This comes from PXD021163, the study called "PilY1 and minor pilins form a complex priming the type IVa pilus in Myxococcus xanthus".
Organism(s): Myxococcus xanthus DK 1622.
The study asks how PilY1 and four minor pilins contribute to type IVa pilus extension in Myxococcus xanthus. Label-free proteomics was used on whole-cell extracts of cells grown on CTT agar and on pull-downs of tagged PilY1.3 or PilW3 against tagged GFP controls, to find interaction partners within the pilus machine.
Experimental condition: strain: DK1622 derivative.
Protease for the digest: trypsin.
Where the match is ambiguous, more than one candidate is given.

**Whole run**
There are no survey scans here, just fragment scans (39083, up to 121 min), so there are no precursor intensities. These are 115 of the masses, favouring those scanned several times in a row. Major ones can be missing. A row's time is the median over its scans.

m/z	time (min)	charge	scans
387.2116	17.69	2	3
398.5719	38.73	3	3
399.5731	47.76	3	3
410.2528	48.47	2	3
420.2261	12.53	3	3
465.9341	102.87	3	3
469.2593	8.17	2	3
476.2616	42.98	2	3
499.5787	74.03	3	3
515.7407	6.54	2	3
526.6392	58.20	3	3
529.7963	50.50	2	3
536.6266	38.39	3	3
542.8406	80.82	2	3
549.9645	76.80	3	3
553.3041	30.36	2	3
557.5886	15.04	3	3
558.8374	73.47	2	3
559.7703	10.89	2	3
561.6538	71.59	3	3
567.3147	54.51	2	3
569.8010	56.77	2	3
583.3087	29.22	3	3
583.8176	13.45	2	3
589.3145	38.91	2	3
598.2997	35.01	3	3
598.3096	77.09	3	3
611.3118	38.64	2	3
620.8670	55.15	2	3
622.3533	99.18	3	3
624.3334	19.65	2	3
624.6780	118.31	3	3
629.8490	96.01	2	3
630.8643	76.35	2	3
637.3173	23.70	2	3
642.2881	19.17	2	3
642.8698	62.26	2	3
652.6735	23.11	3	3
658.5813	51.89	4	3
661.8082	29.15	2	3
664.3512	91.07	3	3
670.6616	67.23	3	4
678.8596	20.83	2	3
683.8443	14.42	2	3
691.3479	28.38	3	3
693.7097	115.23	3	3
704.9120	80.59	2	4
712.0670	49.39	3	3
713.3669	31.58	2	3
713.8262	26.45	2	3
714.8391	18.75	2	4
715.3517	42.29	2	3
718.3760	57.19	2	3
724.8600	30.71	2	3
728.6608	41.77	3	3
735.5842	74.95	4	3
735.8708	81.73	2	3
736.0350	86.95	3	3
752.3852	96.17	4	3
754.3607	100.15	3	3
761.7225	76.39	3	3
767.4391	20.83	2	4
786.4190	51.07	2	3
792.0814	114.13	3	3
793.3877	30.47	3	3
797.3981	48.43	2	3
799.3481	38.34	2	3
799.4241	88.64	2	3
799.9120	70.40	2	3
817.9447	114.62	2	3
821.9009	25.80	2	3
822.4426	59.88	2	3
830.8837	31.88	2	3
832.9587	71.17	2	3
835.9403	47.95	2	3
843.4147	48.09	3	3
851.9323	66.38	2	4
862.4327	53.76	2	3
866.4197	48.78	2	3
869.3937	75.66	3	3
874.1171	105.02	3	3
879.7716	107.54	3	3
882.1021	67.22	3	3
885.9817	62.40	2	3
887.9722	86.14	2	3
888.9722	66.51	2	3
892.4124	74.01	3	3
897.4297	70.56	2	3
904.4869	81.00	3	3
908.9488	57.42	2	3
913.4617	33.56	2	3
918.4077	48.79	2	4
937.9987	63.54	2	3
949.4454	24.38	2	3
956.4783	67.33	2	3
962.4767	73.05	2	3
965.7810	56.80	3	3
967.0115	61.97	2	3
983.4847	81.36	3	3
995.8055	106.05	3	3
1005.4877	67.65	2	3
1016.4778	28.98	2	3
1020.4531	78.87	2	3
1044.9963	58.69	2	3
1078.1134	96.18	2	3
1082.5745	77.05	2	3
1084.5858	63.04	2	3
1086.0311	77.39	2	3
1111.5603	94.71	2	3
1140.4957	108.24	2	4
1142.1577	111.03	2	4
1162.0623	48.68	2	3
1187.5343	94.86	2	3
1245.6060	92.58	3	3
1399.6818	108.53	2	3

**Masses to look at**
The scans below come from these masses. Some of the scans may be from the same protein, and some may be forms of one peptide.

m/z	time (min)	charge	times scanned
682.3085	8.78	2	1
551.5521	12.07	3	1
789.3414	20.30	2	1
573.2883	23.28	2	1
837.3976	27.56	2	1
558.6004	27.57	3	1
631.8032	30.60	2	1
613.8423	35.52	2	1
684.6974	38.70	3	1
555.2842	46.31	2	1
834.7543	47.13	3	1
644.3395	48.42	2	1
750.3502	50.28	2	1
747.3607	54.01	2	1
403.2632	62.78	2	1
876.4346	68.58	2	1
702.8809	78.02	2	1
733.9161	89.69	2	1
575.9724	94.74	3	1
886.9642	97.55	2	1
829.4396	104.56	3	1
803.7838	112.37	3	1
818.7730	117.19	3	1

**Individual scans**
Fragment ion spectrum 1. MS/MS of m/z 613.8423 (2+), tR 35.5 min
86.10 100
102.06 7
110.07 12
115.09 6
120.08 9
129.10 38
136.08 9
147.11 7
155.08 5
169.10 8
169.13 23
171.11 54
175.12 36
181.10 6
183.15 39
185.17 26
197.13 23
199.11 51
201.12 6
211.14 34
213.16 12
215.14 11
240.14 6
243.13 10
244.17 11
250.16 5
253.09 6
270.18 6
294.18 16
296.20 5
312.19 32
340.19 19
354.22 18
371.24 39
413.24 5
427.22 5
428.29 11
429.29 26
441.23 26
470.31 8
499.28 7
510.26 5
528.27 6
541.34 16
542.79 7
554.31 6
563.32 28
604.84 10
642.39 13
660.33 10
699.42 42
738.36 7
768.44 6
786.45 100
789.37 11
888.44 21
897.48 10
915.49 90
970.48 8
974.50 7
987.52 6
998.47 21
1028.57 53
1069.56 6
Matched peaks: 175.12 y(1) +R | 371.24 y(3) +PV | 470.31 y(4) +V | 541.34 y(5) +A | 642.39 y(6) +T | 699.42 y(7) +G | 786.45 y(8) +S | 915.49 y(9) +E | 1028.57 y(10) +L | 563.32 y(11)++ +P | 199.11 b(2) +TP | 312.19 b(3) +L | 441.23 b(4) +E | 354.22 y(3)-NH3 | 768.44 y(8)-H2O | 897.48 y(9)-H2O | 554.31 y(11)-H2O++ | 181.10 b(2)-H2O | 294.18 b(3)-H2O | 510.26 b(5)-H2O | 171.11 a(2) | 413.24 a(4) | 604.84 precursor-H2O++ | 169.13 internal VP-CO | 183.15 internal PL-CO | 197.13 internal VP | 211.14 internal PL | 215.14 internal LE-CO | 243.13 internal LE | 296.20 internal VPV | 340.19 internal PLE | 86.10 immonium L/I | 102.06 immonium E
ID: TPLESGTAVPVR
How sure: confident, 99%
Not ruled out: none
From: Permease (MXAN_1604, Q1DBW7)

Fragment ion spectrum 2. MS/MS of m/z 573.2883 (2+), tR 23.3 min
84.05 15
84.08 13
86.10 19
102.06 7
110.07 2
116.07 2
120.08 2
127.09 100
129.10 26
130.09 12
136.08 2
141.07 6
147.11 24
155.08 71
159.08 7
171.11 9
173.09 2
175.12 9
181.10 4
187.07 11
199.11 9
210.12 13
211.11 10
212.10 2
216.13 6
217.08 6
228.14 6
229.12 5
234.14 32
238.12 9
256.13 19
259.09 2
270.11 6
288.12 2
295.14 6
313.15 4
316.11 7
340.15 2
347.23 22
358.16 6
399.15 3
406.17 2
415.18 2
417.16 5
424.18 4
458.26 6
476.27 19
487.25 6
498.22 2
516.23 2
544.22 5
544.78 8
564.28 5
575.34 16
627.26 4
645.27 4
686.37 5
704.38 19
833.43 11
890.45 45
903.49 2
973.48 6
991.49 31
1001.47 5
Matched peaks: 147.11 y(1) +K | 234.14 y(2) +S | 347.23 y(3) +L | 476.27 y(4) +E | 575.34 y(5) +V | 704.38 y(6) +E | 833.43 y(7) +E | 890.45 y(8) +G | 991.49 y(9) +T | 544.78 y(10)++ +P | 155.08 b(2) +GP | 256.13 b(3) +T | 313.15 b(4) +G | 129.10 y(1)-H2O | 130.09 y(1)-NH3 | 216.13 y(2)-H2O | 458.26 y(4)-H2O | 686.37 y(6)-H2O | 973.48 y(9)-H2O | 487.25 y(9)-H2O++ | 238.12 b(3)-H2O | 295.14 b(4)-H2O | 424.18 b(5)-H2O | 127.09 a(2) | 228.14 a(3) | 564.28 precursor-H2O++ | 141.07 internal TG-H2O | 159.08 internal TG | 171.11 internal PT-CO | 181.10 internal PT-H2O | 187.07 internal GE | 199.11 internal PT | 211.11 internal EV-H2O | 229.12 internal EV | 259.09 internal EE | 270.11 internal TGE-H2O | 288.12 internal TGE | 316.11 internal GEE | 340.15 internal EEV-H2O | 358.16 internal EEV | 415.18 internal GEEV | 417.16 internal TGEE | 84.05 immonium E-H2O | 84.08 immonium K-NH3 | 86.10 immonium L/I | 102.06 immonium E
ID: GPTGEEVELSK
How sure: confident, 99%
Not ruled out: none
From: ATP-dependent Clp protease ATP-binding subunit ClpX (clpX, Q1D541)

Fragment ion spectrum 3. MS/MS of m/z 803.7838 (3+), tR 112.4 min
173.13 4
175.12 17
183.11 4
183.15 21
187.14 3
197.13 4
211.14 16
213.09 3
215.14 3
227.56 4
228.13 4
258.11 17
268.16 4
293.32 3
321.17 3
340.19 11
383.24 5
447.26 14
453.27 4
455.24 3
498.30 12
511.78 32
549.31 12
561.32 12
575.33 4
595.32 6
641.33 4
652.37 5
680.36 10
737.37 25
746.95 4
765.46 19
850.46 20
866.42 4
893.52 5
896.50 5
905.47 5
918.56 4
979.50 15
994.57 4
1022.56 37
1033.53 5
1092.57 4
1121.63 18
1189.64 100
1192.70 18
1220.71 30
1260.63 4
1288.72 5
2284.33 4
Matched peaks: 175.12 y(1) +R | 549.31 y(5) | 680.36 y(6) +M | 737.37 y(7) +G | 850.46 y(8) +L | 979.50 y(9) +E | 1189.64 y(11) +PL | 595.32 y(11)++ | 1288.72 y(12) +V | 498.30 b(4) | 652.37 b(6) +PG | 765.46 b(7) +I | 383.24 b(7)++ | 893.52 b(8) +Q | 447.26 b(8)++ | 1022.56 b(9) +E | 511.78 b(9)++ | 1121.63 b(10) +V | 561.32 b(10)++ | 1220.71 b(11) +V | 994.57 a(9) | 1192.70 a(11) | 183.15 internal LP-CO | 197.13 internal VP | 211.14 internal LP | 228.13 internal GAV | 258.11 internal QE | 268.16 internal LPG | 340.19 internal PLE | 453.27 internal PLEL | 641.33 internal PLELGM
ID: LRDLPGIQEVVPLELGMGAVFR
How sure: confident, 99%
Not ruled out: none
From: Permease (MXAN_1604, Q1DBW7)

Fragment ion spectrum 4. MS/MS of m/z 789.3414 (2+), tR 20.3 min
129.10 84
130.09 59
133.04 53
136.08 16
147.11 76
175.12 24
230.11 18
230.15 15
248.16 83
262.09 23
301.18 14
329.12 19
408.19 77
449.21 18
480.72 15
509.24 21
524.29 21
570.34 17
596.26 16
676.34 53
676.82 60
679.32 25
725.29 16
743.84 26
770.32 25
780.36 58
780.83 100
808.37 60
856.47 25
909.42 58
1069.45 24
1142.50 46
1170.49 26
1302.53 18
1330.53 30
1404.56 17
Matched peaks: 147.11 y(1) +K | 248.16 y(2) +T | 408.19 y(3) +C(cam) | 509.24 y(4) +T | 770.32 y(6) +TC(cam) | 449.21 b(3) +RYE | 679.32 b(5) +VM | 808.37 b(6) +E | 909.42 b(7) +T | 1069.45 b(8) +C(cam) | 1170.49 b(9) +T | 1330.53 b(10) +C(cam) | 129.10 y(1)-H2O | 130.09 y(1)-NH3 | 230.15 y(2)-H2O | 1404.56 y(11)-NH3 | 1142.50 a(9) | 1302.53 a(10) | 780.83 precursor-NH3++ | 262.09 internal TC(cam) | 133.04 immonium C(cam) | 136.08 immonium Y
ID: RYEVMETC(cam)TC(cam)TK
How sure: confident, 99%
Not ruled out: none
From: AAA+ ATPase domain-containing protein (MXAN_4873, Q1D2U3)

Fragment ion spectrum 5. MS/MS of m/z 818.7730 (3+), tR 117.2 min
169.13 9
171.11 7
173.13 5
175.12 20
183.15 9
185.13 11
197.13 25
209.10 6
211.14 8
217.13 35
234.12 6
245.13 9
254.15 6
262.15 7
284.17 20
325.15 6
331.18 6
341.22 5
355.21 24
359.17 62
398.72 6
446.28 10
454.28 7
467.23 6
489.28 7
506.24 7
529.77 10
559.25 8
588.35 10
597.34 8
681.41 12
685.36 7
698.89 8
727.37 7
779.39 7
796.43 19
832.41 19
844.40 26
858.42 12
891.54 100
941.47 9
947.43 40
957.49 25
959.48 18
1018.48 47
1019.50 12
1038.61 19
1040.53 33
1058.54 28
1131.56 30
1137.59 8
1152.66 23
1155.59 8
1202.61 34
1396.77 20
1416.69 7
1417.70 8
Matched peaks: 284.17 y(2) +HK | 355.21 y(3) +A | 454.28 y(4) +V | 681.41 y(6) +NL | 891.54 y(8) +PL | 446.28 y(8)++ | 1038.61 y(9) +F | 1152.66 y(10) +N | 1396.77 y(12) +PF | 698.89 y(12)++ | 197.13 b(2) +VP | 844.40 b(8) | 957.49 b(9) +I | 1058.54 b(10) +T | 1155.59 b(11) +P | 1416.69 b(13) +FN | 1040.53 b(10)-H2O | 1137.59 b(11)-H2O | 169.13 a(2) | 171.11 internal VA | 183.15 internal PL-CO | 209.10 internal AH | 211.14 internal PL | 217.13 internal PF-CO | 245.13 internal PF | 254.15 internal PVG | 341.22 internal LNL | 359.17 internal PFN | 506.24 internal PFNF | 1417.70 b(13) isotope
ID: VPVGPC(cam)SFITPFNFPLNLVAHK
How sure: confident, 99%
Not ruled out: none
From: Succinate-semialdehyde dehydrogenase (MXAN_2844, Q1D8G8)

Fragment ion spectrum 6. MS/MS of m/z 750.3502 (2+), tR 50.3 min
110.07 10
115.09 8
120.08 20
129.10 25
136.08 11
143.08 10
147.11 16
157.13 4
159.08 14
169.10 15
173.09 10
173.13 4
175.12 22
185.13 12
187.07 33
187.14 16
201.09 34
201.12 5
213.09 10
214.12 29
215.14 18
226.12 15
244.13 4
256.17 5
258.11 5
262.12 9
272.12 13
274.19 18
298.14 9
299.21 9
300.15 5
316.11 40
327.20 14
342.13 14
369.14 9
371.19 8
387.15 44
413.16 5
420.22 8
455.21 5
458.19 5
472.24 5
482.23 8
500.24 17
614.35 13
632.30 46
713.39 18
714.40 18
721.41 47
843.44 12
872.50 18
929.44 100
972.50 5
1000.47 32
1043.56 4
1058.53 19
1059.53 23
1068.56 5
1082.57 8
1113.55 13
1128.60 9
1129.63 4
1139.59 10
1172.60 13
Matched peaks: 147.11 y(1) +K | 420.22 y(3) +SW | 632.30 y(5) +PD | 929.44 y(8) +PAE | 1000.47 y(9) +A | 1113.55 y(10) +L | 187.07 b(2) +DA | 316.11 b(3) +E | 387.15 b(4) +A | 500.24 b(5) +L | 129.10 y(1)-H2O | 369.14 b(4)-H2O | 482.23 b(5)-H2O | 159.08 a(2) | 472.24 a(5) | 256.17 internal ALA | 272.12 internal AEA | 298.14 internal PAE | 342.13 internal EPD
ID: DAEALAPAEPDSWK
How sure: probable, 90%
Not ruled out: none
From: Thioredoxin (MXAN_2256, Q1DA46)

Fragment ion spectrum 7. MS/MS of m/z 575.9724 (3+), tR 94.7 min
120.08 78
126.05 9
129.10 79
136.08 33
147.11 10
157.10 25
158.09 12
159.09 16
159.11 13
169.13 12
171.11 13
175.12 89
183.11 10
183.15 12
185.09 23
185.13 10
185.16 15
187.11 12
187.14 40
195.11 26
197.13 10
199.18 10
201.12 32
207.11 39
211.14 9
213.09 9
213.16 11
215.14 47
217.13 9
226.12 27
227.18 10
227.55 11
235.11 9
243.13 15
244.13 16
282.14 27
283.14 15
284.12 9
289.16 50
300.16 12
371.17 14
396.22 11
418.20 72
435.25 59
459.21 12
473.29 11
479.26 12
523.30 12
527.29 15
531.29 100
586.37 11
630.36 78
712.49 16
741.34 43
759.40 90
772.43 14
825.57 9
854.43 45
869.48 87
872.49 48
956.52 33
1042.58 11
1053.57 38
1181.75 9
Matched peaks: 175.12 y(1) +R | 289.16 y(2) +N | 418.20 y(3) +E | 531.29 y(4) +L | 630.36 y(5) +V | 759.40 y(6) +E | 872.49 y(7) +L | 1042.58 y(9) +GL | 215.14 b(2) +LT | 459.21 b(4) +ED | 741.34 b(7) +PQG | 854.43 b(8) +L | 158.09 y(1)-NH3 | 197.13 b(2)-H2O | 187.14 a(2) | 171.11 internal GL | 185.09 internal DP-CO | 185.16 internal VL-CO | 199.18 internal LL-CO | 213.09 internal DP | 213.16 internal VL | 226.12 internal PQ | 227.18 internal LL | 243.13 internal LE | 283.14 internal PQG | 396.22 internal PQGL
ID: LTEDPQGLLEVLENR
How sure: confident, 99%
Not ruled out: none
From: Permease (MXAN_1604, Q1DBW7)

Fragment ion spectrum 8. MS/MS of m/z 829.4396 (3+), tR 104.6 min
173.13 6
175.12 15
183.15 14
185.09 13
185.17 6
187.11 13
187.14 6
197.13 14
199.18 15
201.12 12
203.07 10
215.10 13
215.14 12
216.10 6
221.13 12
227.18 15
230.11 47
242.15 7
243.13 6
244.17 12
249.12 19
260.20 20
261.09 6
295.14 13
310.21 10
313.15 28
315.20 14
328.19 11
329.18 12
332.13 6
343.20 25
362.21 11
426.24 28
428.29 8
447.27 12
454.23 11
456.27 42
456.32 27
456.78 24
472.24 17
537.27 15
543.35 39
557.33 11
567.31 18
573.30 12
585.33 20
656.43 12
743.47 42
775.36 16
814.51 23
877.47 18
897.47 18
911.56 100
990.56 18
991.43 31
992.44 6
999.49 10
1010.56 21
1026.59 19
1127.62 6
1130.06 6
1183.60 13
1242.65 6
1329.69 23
Matched peaks: 260.20 y(2) +LK | 456.32 y(4) +PV | 543.35 y(5) +S | 656.43 y(6) +L | 743.47 y(7) +S | 814.51 y(8) +A | 911.56 y(9) +P | 1026.59 y(10) +D | 1127.62 y(11) +T | 1242.65 y(12) +D | 1329.69 y(13) +S | 230.11 b(3) +TGA | 343.20 b(4) +L | 585.33 b(6) +LE | 897.47 b(9) +PSQ | 1010.56 b(10) +L | 447.27 y(9)-H2O++ | 567.31 b(6)-H2O | 315.20 a(4) | 557.33 a(6) | 173.13 internal SL-CO | 185.09 internal PS | 197.13 internal PV | 199.18 internal LL-CO | 201.12 internal SL | 203.07 internal SD | 215.14 internal LE-CO | 216.10 internal SQ | 227.18 internal LL | 242.15 internal QL | 243.13 internal LE | 295.14 internal PSQ-H2O | 310.21 internal PVL | 313.15 internal PSQ | 329.18 internal SQL | 426.24 internal PSQL | 573.30 internal PSQLF
ID: TGALLEPSQLFSDTDPASLSPVLK
How sure: probable, 90%
Not ruled out: TGALELPSQLFSDTDPASLSPVLK, unlikely, 5%
From: GmrSD restriction endonucleases N-terminal domain-containing protein (MXAN_0098, Q1DG42)

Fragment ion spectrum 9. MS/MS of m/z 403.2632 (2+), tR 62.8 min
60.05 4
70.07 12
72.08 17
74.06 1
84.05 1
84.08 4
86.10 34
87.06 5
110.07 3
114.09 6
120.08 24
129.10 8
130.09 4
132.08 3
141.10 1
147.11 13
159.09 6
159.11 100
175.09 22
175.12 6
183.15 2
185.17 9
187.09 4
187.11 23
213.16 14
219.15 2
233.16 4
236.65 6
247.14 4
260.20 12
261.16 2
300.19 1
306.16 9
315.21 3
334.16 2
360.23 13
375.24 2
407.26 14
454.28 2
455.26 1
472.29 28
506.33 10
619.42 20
Matched peaks: 147.11 y(1) +K | 260.20 y(2) +L | 407.26 y(3) +F | 506.33 y(4) +V | 619.42 y(5) +I | 187.11 b(2) +SV | 300.19 b(3) +I | 129.10 y(1)-H2O | 130.09 y(1)-NH3 | 60.05 a(1) | 159.11 a(2) | 185.17 internal VI-CO | 213.16 internal VI | 219.15 internal VF-CO | 233.16 internal FL-CO | 247.14 internal VF | 261.16 internal FL | 360.23 internal IVF | 72.08 immonium V | 84.08 immonium K-NH3 | 86.10 immonium L/I | 120.08 immonium F
ID: SVIVFLK
How sure: confident, 99%
Not ruled out: none
From: GmrSD restriction endonucleases N-terminal domain-containing protein (MXAN_0098, Q1DG42)

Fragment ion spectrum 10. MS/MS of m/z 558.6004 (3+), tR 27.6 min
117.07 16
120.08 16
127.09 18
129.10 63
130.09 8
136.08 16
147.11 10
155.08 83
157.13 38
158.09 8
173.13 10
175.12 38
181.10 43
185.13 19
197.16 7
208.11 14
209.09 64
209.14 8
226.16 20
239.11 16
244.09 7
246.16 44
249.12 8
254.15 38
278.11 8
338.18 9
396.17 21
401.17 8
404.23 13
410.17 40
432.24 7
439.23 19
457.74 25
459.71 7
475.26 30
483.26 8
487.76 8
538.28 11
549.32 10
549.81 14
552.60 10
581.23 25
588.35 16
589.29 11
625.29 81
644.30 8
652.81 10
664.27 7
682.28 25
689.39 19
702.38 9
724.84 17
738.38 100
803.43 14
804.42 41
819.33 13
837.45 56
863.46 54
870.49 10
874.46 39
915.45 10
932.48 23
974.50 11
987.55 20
Matched peaks: 175.12 y(1) +R | 439.23 y(3) +YT | 625.29 y(5) +GE | 738.38 y(6) +I | 837.45 y(7) +V | 974.50 y(8) +H | 487.76 y(8)++ | 538.28 y(9)++ +T | 652.81 y(11)++ +ND | 724.84 y(13)++ +GS | 158.09 y(1)-NH3 | 644.30 y(11)-NH3++ | 208.11 b(2)-H2O | 209.09 b(2)-NH3 | 581.23 b(6)-H2O | 682.28 b(7)-H2O | 819.33 b(8)-H2O | 410.17 b(8)-H2O++ | 459.71 b(9)-H2O++ | 552.60 precursor-H2O+++ | 338.18 internal THV | 136.08 immonium Y
ID: QPGSNDTHVIGEYTR
How sure: confident, 99%
Not ruled out: none
From: Lipoprotein (MXAN_6367, Q1CYN2)

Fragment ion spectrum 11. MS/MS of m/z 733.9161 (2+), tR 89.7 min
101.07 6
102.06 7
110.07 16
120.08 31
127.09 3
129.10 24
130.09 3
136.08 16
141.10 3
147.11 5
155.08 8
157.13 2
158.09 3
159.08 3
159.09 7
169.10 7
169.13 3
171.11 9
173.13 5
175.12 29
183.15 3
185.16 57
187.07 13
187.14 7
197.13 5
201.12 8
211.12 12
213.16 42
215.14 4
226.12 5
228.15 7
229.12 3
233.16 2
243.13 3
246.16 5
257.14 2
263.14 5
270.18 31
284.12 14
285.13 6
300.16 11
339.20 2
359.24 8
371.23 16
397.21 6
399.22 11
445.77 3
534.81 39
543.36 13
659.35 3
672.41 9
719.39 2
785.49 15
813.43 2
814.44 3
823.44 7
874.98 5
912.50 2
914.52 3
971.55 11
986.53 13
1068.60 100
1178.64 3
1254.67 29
Matched peaks: 175.12 y(1) +R | 246.16 y(2) +A | 359.24 y(3) +L | 543.36 y(5) +AL | 672.41 y(6) +E | 785.49 y(7) +L | 914.52 y(8) +E | 971.55 y(9) +G | 1068.60 y(10) +P | 534.81 y(10)++ | 1254.67 y(12) +GE | 213.16 b(2) +VL | 270.18 b(3) +G | 399.22 b(4) +E | 158.09 y(1)-NH3 | 228.15 y(2)-H2O | 185.16 a(2) | 371.23 a(4) | 127.09 internal PG-CO | 155.08 internal PG | 159.08 internal GE-CO | 171.11 internal LG | 187.07 internal GE | 215.14 internal EL-CO | 243.13 internal EL | 284.12 internal GEP | 300.16 internal LGE | 397.21 internal LGEP | 102.06 immonium E
ID: VLGEPGELEALLAR
How sure: confident, 99%
Not ruled out: none
From: Permease (MXAN_1604, Q1DBW7)

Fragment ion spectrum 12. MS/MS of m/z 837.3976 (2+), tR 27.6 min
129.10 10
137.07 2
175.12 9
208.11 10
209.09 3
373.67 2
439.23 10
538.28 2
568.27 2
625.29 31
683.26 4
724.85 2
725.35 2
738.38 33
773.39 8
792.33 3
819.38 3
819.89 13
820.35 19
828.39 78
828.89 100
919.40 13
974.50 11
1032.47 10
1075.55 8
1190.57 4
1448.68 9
The same neutral mass as scan 10, at another charge and at about the same time. Shared peaks include scan 10's y(1), y(3), y(5), y(6), y(8), y(9)++ and y(13)++.
Matched peaks: 175.12 y(1) +R | 439.23 y(3) +YT | 568.27 y(4) +E | 625.29 y(5) +G | 738.38 y(6) +I | 974.50 y(8) +HV | 1075.55 y(9) +T | 538.28 y(9)++ | 1190.57 y(10) +D | 1448.68 y(13) +GSN | 724.85 y(13)++ | 208.11 b(2)-H2O | 209.09 b(2)-NH3 | 683.26 b(7)-NH3 | 919.40 b(9)-NH3 | 1032.47 b(10)-NH3 | 828.39 precursor-H2O++ | 828.89 precursor-NH3++ | 725.35 y(13)++ isotope
ID: QPGSNDTHVIGEYTR
How sure: confident, 99%
Not ruled out: none
From: Lipoprotein (MXAN_6367, Q1CYN2)

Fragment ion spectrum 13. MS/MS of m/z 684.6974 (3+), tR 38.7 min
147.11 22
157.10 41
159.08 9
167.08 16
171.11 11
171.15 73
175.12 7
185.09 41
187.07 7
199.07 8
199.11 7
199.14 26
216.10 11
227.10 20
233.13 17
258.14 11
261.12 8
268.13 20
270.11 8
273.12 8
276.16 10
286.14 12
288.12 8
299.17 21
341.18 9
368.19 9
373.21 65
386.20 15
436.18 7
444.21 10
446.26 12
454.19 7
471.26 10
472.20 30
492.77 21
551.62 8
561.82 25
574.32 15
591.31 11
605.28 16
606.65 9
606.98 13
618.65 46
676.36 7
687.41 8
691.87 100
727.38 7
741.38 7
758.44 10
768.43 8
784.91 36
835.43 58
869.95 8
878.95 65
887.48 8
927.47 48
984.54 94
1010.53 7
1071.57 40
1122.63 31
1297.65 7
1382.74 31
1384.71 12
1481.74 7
Matched peaks: 147.11 y(1) +K | 276.16 y(2) +E | 373.21 y(3) +P | 768.43 y(7) | 1122.63 y(10) +PTR | 561.82 y(10)++ | 1382.74 y(12) +PY | 691.87 y(12)++ | 784.91 y(14)++ +GE | 835.43 y(15)++ +T | 878.95 y(16)++ +S | 927.47 y(17)++ +P | 618.65 y(17)+++ | 199.14 b(2) +VV | 258.14 y(2)-H2O | 869.95 y(16)-H2O++ | 171.15 a(2) | 157.10 internal PS-CO | 159.08 internal TG | 167.08 internal PS-H2O | 185.09 internal PS | 187.07 internal GE | 199.11 internal PT | 227.10 internal EP | 233.13 internal PY-CO | 261.12 internal PY | 268.13 internal PST-H2O | 270.11 internal TGE-H2O | 286.14 internal PST | 288.12 internal TGE | 472.20 internal PSTGE
ID: VVPSTGEPYPTRPANLPEK
How sure: confident, 99%
Not ruled out: none
From: Thioredoxin (MXAN_2256, Q1DA46)
Probable co-eluting peptide: LGQSPEAIQGIEK, charge 2, m/z 685.37; its peaks: 171.11 b(2) | 299.17 b(3) | 386.20 b(4) | 446.26 y(4) | 574.32 y(5) | 687.41 y(6) | 758.44 y(7) | 887.48 y(8) | 984.54 y(9) | 1071.57 y(10)

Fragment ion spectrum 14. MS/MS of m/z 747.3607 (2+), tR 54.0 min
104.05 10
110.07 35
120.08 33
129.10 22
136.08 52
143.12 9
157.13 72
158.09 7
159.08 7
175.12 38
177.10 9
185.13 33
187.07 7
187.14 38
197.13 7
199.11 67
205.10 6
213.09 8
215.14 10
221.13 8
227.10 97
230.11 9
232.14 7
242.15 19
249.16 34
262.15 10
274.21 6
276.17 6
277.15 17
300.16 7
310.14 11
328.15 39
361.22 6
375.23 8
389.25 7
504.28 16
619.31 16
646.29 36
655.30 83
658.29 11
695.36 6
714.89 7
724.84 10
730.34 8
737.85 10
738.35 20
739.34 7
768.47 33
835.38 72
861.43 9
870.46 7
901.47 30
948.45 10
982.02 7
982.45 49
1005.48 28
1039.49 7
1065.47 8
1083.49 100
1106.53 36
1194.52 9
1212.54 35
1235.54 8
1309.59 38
Matched peaks: 175.12 y(1) +R | 262.15 y(2) +S | 375.23 y(3) +L | 504.28 y(4) +E | 619.31 y(5) +D | 835.38 y(7) +SE | 982.45 y(8) +F | 1083.49 y(9) +T | 1212.54 y(10) +E | 1309.59 y(11) +P | 655.30 y(11)++ | 185.13 b(2) +AL | 158.09 y(1)-NH3 | 730.34 y(6)-H2O | 1065.47 y(9)-H2O | 1194.52 y(10)-H2O | 646.29 y(11)-H2O++ | 157.13 a(2) | 738.35 precursor-H2O++ | 199.11 internal PE-CO | 227.10 internal PE | 310.14 internal PET-H2O | 328.15 internal PET | 120.08 immonium F
ID: ALPETFSEDELSR
How sure: confident, 99%
Not ruled out: none
From: Permease (MXAN_1604, Q1DBW7)
Probable co-eluting peptide: ALGFTGSDEEVITR, charge 2, m/z 747.88; its peaks: 242.15 b(3) | 276.17 y(2) | 861.43 y(7) | 1005.48 y(9) | 1106.53 y(10)

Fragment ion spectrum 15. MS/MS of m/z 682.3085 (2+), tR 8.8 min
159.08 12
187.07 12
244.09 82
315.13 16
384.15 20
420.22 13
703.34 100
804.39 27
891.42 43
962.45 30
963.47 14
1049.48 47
Matched peaks: 420.22 y(4) | 703.34 y(7) +PGE | 804.39 y(8) +T | 891.42 y(9) +S | 962.45 y(10) +A | 1049.48 y(11) +S | 187.07 b(2) +DA | 244.09 b(3) +G | 315.13 b(4) +A | 384.15 b(5)-H2O | 159.08 a(2)
ID: DAGASASTPGEASSR
How sure: confident, 99%
Not ruled out: none
From: Serine/threonine kinase PKN13 (pkn13, Q1DGB7)

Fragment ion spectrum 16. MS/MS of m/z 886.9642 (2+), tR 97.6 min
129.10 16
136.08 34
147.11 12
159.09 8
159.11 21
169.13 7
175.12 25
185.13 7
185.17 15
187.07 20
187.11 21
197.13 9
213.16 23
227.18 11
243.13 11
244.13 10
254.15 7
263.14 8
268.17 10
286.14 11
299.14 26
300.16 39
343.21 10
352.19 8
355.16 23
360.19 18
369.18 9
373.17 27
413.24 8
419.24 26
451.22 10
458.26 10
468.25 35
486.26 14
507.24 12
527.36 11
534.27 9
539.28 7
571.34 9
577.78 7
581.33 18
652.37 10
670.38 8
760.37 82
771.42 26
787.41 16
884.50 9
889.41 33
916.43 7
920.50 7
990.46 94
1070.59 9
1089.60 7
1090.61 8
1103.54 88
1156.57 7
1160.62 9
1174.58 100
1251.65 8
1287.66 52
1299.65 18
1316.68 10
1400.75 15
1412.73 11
Matched peaks: 175.12 y(1) +R | 419.24 y(3) +LM | 534.27 y(4) +D | 760.37 y(6) +PE | 889.41 y(7) +E | 990.46 y(8) +T | 1103.54 y(9) +L | 1174.58 y(10) +A | 1287.66 y(11) +L | 1400.75 y(12) +L | 187.11 b(2) +SV | 244.13 b(3) +G | 373.17 b(4) +E | 486.26 b(5) +L | 670.38 b(7) +LA | 1156.57 y(10)-H2O | 355.16 b(4)-H2O | 468.25 b(5)-H2O | 581.33 b(6)-H2O | 652.37 b(7)-H2O | 159.11 a(2) | 458.26 a(5) | 185.13 internal LA | 187.07 internal GE | 227.18 internal LL | 243.13 internal EL | 286.14 internal VGE | 300.16 internal GEL | 413.24 internal GELL
ID: SVGELLALTEPEDLMR
How sure: probable, 90%
Not ruled out: none
From: ATP-dependent Clp protease ATP-binding subunit ClpX (clpX, Q1D541)

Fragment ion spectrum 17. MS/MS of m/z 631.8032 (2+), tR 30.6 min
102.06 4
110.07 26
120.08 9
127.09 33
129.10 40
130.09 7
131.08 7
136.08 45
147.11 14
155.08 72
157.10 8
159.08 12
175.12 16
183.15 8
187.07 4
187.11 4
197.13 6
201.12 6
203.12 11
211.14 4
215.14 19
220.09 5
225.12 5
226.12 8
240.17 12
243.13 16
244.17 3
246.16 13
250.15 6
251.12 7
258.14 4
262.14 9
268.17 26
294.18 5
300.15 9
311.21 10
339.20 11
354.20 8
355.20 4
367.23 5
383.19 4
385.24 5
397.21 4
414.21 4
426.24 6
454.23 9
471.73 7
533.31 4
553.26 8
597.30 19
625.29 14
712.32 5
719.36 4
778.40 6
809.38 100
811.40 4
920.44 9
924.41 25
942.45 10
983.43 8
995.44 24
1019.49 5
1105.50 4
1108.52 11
Matched peaks: 175.12 y(1) +R | 246.16 y(2) +A | 597.30 y(5) +TSY | 712.32 y(6) +D | 809.38 y(7) +P | 924.41 y(8) +D | 995.44 y(9) +A | 1108.52 y(10) +L | 155.08 b(2) +GP | 268.17 b(3) +L | 339.20 b(4) +A | 454.23 b(5) +D | 250.15 b(3)-H2O | 127.09 a(2) | 240.17 a(3) | 311.21 a(4) | 426.24 a(5) | 159.08 internal AD-CO | 183.15 internal PL-CO | 187.07 internal AD | 211.14 internal PL | 300.15 internal LAD | 397.21 internal PLAD | 136.08 immonium Y
ID: GPLADPDTSYAR
How sure: confident, 99%
Not ruled out: none
From: CapA family protein (MXAN_0010, Q1DGC9)

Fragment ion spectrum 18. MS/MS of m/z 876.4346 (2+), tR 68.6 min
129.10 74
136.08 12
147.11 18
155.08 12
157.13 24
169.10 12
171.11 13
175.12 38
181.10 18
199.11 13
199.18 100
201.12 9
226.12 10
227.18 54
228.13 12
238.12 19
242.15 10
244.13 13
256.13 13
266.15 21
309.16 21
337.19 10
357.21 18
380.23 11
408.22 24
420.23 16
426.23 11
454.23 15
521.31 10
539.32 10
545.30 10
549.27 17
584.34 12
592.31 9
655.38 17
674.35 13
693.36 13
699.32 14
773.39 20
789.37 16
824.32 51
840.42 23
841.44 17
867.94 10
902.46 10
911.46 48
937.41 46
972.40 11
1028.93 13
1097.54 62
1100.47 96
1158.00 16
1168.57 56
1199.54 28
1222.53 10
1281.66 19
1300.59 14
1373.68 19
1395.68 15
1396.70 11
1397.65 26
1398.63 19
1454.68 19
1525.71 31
Matched peaks: 147.11 y(1) +K | 420.23 y(3) +C(cam)I | 549.27 y(4) +E | 824.32 y(6) +C(cam)D | 937.41 y(7) +I | 1100.47 y(8) +Y | 1199.54 y(9) +V | 1300.59 y(10) +T | 1397.65 y(11) +P | 699.32 y(11)++ | 1454.68 y(12) +G | 1525.71 y(13) +A | 227.18 b(2) +LI | 129.10 y(1)-H2O | 199.18 a(2) | 226.12 internal AGP | 238.12 internal GPT-H2O | 242.15 internal IAG | 256.13 internal GPT | 136.08 immonium Y
ID: LIAGPTVYIC(cam)DEC(cam)IK
How sure: probable, 90%
Not ruled out: none
From: ATP-dependent Clp protease ATP-binding subunit ClpX (clpX, Q1D541)
Probable co-eluting peptide: KDINLAWAFTTQSTR, charge 2, m/z 876.46; its peaks: 175.12 y(1) | 244.13 b(2) | 357.21 b(3) | 584.34 b(5) | 592.31 y(5) | 655.38 b(6) | 693.36 y(6) | 840.42 y(7) | 911.46 y(8) | 1097.54 y(9) | 1168.57 y(10) | 1281.66 y(11)

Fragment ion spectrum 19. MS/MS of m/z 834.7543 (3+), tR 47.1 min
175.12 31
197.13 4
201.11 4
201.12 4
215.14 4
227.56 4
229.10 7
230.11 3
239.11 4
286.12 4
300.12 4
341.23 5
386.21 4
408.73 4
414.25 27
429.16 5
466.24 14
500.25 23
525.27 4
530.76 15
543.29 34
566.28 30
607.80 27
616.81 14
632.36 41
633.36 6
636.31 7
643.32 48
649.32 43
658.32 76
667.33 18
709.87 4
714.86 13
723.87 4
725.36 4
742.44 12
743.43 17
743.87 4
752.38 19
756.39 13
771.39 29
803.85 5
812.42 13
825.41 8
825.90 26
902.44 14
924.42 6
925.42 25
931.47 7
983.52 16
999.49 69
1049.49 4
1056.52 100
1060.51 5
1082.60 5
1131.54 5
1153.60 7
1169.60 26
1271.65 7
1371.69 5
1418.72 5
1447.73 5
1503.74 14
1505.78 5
Matched peaks: 175.12 y(1) +R | 414.25 y(4) +PAA | 543.29 y(5) +E | 658.32 y(6) +D | 771.39 y(7) +I | 386.21 y(7)++ | 902.44 y(8) +M | 999.49 y(9) +P | 500.25 y(9)++ | 1056.52 y(10) +G | 1169.60 y(11) +L | 1371.69 y(13) +TT | 341.23 b(3) +ALR | 632.36 b(6) +PGH | 408.73 b(8)++ +PS | 931.47 b(9) +D | 466.24 b(9)++ | 1060.51 b(10) +E | 530.76 b(10)++ | 1131.54 b(11) +A | 566.28 b(11)++ | 616.81 b(12)++ +T | 667.33 b(13)++ +T | 723.87 b(14)++ +L | 1503.74 b(15) +G | 752.38 b(15)++ | 607.80 b(12)-H2O++ | 714.86 b(14)-H2O++ | 743.87 b(15)-NH3++ | 197.13 internal TL-H2O | 201.11 internal PM-CO | 215.14 internal TL | 229.10 internal PM | 286.12 internal GPM | 300.12 internal PSD | 429.16 internal PSDE
ID: ALRPGHPSDEATTLGPMIDEPAAR
How sure: confident, 99%
Not ruled out: none
From: Succinate-semialdehyde dehydrogenase (MXAN_2844, Q1D8G8)

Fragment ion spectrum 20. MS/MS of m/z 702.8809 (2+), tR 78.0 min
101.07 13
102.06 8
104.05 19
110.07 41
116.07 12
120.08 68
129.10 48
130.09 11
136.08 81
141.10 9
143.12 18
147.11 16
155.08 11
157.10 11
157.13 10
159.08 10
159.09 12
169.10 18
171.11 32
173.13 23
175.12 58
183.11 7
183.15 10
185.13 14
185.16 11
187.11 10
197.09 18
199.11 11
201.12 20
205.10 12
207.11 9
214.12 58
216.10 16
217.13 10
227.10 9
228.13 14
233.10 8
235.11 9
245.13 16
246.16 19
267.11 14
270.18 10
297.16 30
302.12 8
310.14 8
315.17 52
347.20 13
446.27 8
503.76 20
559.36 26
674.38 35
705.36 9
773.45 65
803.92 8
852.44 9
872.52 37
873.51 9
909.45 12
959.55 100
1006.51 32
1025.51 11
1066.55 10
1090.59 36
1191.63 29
Matched peaks: 175.12 y(1) +R | 246.16 y(2) +A | 347.20 y(3) +T | 446.27 y(4) +V | 559.36 y(5) +L | 674.38 y(6) +D | 773.45 y(7) +V | 872.52 y(8) +V | 959.55 y(9) +S | 1090.59 y(10) +M | 1191.63 y(11) +T | 214.12 b(2) +VN | 315.17 b(3) +T | 197.09 b(2)-NH3 | 297.16 b(3)-H2O | 169.10 internal SV-H2O | 173.13 internal VT-CO | 183.11 internal VT-H2O | 187.11 internal SV | 201.12 internal VT | 205.10 internal TM-CO | 216.10 internal NT | 233.10 internal TM | 104.05 immonium M
ID: VNTMSVVDLVTAR
How sure: confident, 99%
Not ruled out: none
From: Permease (MXAN_1604, Q1DBW7)

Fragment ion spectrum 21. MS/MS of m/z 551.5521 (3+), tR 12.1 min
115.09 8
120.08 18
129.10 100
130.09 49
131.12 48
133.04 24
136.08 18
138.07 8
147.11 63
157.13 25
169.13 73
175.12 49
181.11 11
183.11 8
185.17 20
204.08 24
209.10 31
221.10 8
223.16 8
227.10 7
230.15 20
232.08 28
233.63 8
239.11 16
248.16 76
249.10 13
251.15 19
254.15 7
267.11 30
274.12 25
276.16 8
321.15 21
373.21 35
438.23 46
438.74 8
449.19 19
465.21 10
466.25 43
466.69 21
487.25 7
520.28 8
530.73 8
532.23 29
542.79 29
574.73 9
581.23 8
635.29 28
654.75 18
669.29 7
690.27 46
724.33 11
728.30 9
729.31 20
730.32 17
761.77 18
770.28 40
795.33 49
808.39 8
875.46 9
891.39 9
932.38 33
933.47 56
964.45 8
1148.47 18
Matched peaks: 175.12 y(1) +R | 449.19 y(4) +C(cam)GG | 635.29 y(6) +SV | 795.33 y(7) +C(cam) | 932.38 y(8) +H | 466.69 y(8)++ | 1148.47 y(10) +SE | 574.73 y(10)++ | 654.75 y(11)++ +C(cam) | 690.27 y(12)++ +A | 770.28 y(13)++ +C(cam) | 274.12 b(2) +IC(cam) | 761.77 y(13)-NH3++ | 133.04 immonium C(cam)
ID: IC(cam)AC(cam)SEHC(cam)SVC(cam)GGR
How sure: confident, 99%
Not ruled out: none
From: AAA+ ATPase domain-containing protein (MXAN_4873, Q1D2U3)

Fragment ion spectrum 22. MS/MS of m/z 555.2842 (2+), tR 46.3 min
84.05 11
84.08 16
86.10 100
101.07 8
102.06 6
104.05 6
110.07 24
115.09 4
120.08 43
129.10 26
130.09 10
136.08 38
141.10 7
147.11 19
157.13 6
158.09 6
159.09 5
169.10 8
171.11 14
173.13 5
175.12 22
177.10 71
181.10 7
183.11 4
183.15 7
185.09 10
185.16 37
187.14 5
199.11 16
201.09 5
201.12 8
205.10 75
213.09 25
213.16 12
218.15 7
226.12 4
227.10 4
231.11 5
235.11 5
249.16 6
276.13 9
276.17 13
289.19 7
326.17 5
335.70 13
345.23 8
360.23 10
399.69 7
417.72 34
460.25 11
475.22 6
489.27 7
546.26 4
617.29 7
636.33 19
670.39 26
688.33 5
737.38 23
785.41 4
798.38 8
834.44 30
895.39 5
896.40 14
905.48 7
Matched peaks: 147.11 y(1) +K | 218.15 y(2) +A | 289.19 y(3) +A | 360.23 y(4) +A | 489.27 y(5) +E | 636.33 y(6) +F | 737.38 y(7) +T | 834.44 y(8) +P | 417.72 y(8)++ | 905.48 y(9) +A | 205.10 b(2) +GF | 276.13 b(3) +A | 129.10 y(1)-H2O | 130.09 y(1)-NH3 | 201.12 y(2)-NH3 | 177.10 a(2) | 475.22 internal PTFE | 546.26 internal PTFEA | 617.29 internal PTFEAA | 84.05 immonium E-H2O | 84.08 immonium K-NH3 | 102.06 immonium E | 120.08 immonium F
ID: GFAPTFEAAAK
How sure: confident, 99%
Not ruled out: none
From: Thioredoxin (MXAN_2256, Q1DA46)

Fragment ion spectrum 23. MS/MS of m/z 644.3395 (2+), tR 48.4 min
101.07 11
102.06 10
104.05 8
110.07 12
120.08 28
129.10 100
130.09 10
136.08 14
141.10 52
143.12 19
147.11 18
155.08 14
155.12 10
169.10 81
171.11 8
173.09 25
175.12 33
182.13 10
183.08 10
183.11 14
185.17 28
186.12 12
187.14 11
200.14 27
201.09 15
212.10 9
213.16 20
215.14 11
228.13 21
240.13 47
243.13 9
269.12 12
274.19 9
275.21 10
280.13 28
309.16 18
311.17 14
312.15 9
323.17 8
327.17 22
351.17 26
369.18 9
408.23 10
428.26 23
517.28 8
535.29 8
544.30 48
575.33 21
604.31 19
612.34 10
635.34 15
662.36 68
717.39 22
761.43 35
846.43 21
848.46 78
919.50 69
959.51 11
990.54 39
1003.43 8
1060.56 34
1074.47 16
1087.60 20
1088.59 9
Matched peaks: 175.12 y(1) +R | 274.19 y(2) +V | 428.26 y(4) +GP | 575.33 y(5) +F | 662.36 y(6) +S | 761.43 y(7) +V | 848.46 y(8) +S | 919.50 y(9) +A | 990.54 y(10) +A | 1087.60 y(11) +P | 544.30 y(11)++ | 201.09 b(2) +EA | 369.18 b(4) +PA | 323.17 y(6)-NH3++ | 535.29 y(11)-H2O++ | 183.08 b(2)-H2O | 280.13 b(3)-H2O | 351.17 b(4)-H2O | 102.06 a(1) | 173.09 a(2) | 141.10 internal AP-CO | 155.08 internal GP | 169.10 internal AP | 240.13 internal APA | 311.17 internal APAA | 327.17 internal PAAS | 120.08 immonium F
ID: EAPAASVSFGPVR
How sure: confident, 99%
Not ruled out: none
From: GmrSD restriction endonucleases N-terminal domain-containing protein (MXAN_0098, Q1DG42)

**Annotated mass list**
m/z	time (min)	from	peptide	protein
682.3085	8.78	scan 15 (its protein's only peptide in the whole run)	DAGASASTPGEASSR	pkn13 (rests on one peptide)
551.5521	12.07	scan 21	IC(cam)AC(cam)SEHC(cam)SVC(cam)GGR	AAA+ ATPase domain-containing protein (Q1D2U3)
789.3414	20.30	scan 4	RYEVMETC(cam)TC(cam)TK	AAA+ ATPase domain-containing protein (Q1D2U3)
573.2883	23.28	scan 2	GPTGEEVELSK	clpX
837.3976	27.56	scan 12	QPGSNDTHVIGEYTR	Lipoprotein (Q1CYN2)
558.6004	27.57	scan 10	QPGSNDTHVIGEYTR	Lipoprotein (Q1CYN2)
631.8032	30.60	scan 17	GPLADPDTSYAR	CapA family protein (Q1DGC9)
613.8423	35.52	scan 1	TPLESGTAVPVR	Permease (Q1DBW7)
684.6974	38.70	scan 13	VVPSTGEPYPTRPANLPEK	Thioredoxin (Q1DA46)
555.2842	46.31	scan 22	GFAPTFEAAAK	Thioredoxin (Q1DA46)
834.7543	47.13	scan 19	ALRPGHPSDEATTLGPMIDEPAAR	Succinate-semialdehyde dehydrogenase (Q1D8G8)
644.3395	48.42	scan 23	EAPAASVSFGPVR	GmrSD restriction endonucleases N-terminal domain-containing protein (Q1DG42)
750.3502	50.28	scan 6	DAEALAPAEPDSWK	Thioredoxin (Q1DA46)
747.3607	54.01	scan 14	ALPETFSEDELSR	Permease (Q1DBW7)
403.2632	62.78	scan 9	SVIVFLK	GmrSD restriction endonucleases N-terminal domain-containing protein (Q1DG42)
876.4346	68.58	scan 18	LIAGPTVYIC(cam)DEC(cam)IK	clpX
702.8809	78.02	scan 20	VNTMSVVDLVTAR	Permease (Q1DBW7)
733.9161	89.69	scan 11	VLGEPGELEALLAR	Permease (Q1DBW7)
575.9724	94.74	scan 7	LTEDPQGLLEVLENR	Permease (Q1DBW7)
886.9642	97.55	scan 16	SVGELLALTEPEDLMR	clpX
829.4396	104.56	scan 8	TGALLEPSQLFSDTDPASLSPVLK	GmrSD restriction endonucleases N-terminal domain-containing protein (Q1DG42)
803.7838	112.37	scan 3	LRDLPGIQEVVPLELGMGAVFR	Permease (Q1DBW7)
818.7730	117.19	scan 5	VPVGPC(cam)SFITPFNFPLNLVAHK	Succinate-semialdehyde dehydrogenase (Q1D8G8)

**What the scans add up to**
- Scans 1, 3, 7, 11, 14 and 20: 6 peptides of Permease (MXAN_1604, Q1DBW7). These scans cover residues 106-127, 204-218, 334-347, 386-397, 414-426 and 489-501 of its 695 residues.
- Scans 2, 16 and 18: 3 peptides of ATP-dependent Clp protease ATP-binding subunit ClpX (clpX, Q1D541). These scans cover residues 24-38, 109-119 and 287-302 of its 425 residues.
- Scans 4 and 21: 2 peptides of AAA+ ATPase domain-containing protein (MXAN_4873, Q1D2U3). These scans cover residues 36-49 and 68-79 of its 320 residues.
- Scans 5 and 19: 2 peptides of Succinate-semialdehyde dehydrogenase (MXAN_2844, Q1D8G8). These scans cover residues 142-163 and 311-334 of its 477 residues.
- Scans 6, 13 and 22: 3 peptides of Thioredoxin (MXAN_2256, Q1DA46). These scans cover residues 37-47, 255-273 and 525-538 of its 765 residues.
- Scans 8, 9 and 23: 3 peptides of GmrSD restriction endonucleases N-terminal domain-containing protein (MXAN_0098, Q1DG42). These scans cover residues 66-78, 292-298 and 420-443 of its 557 residues.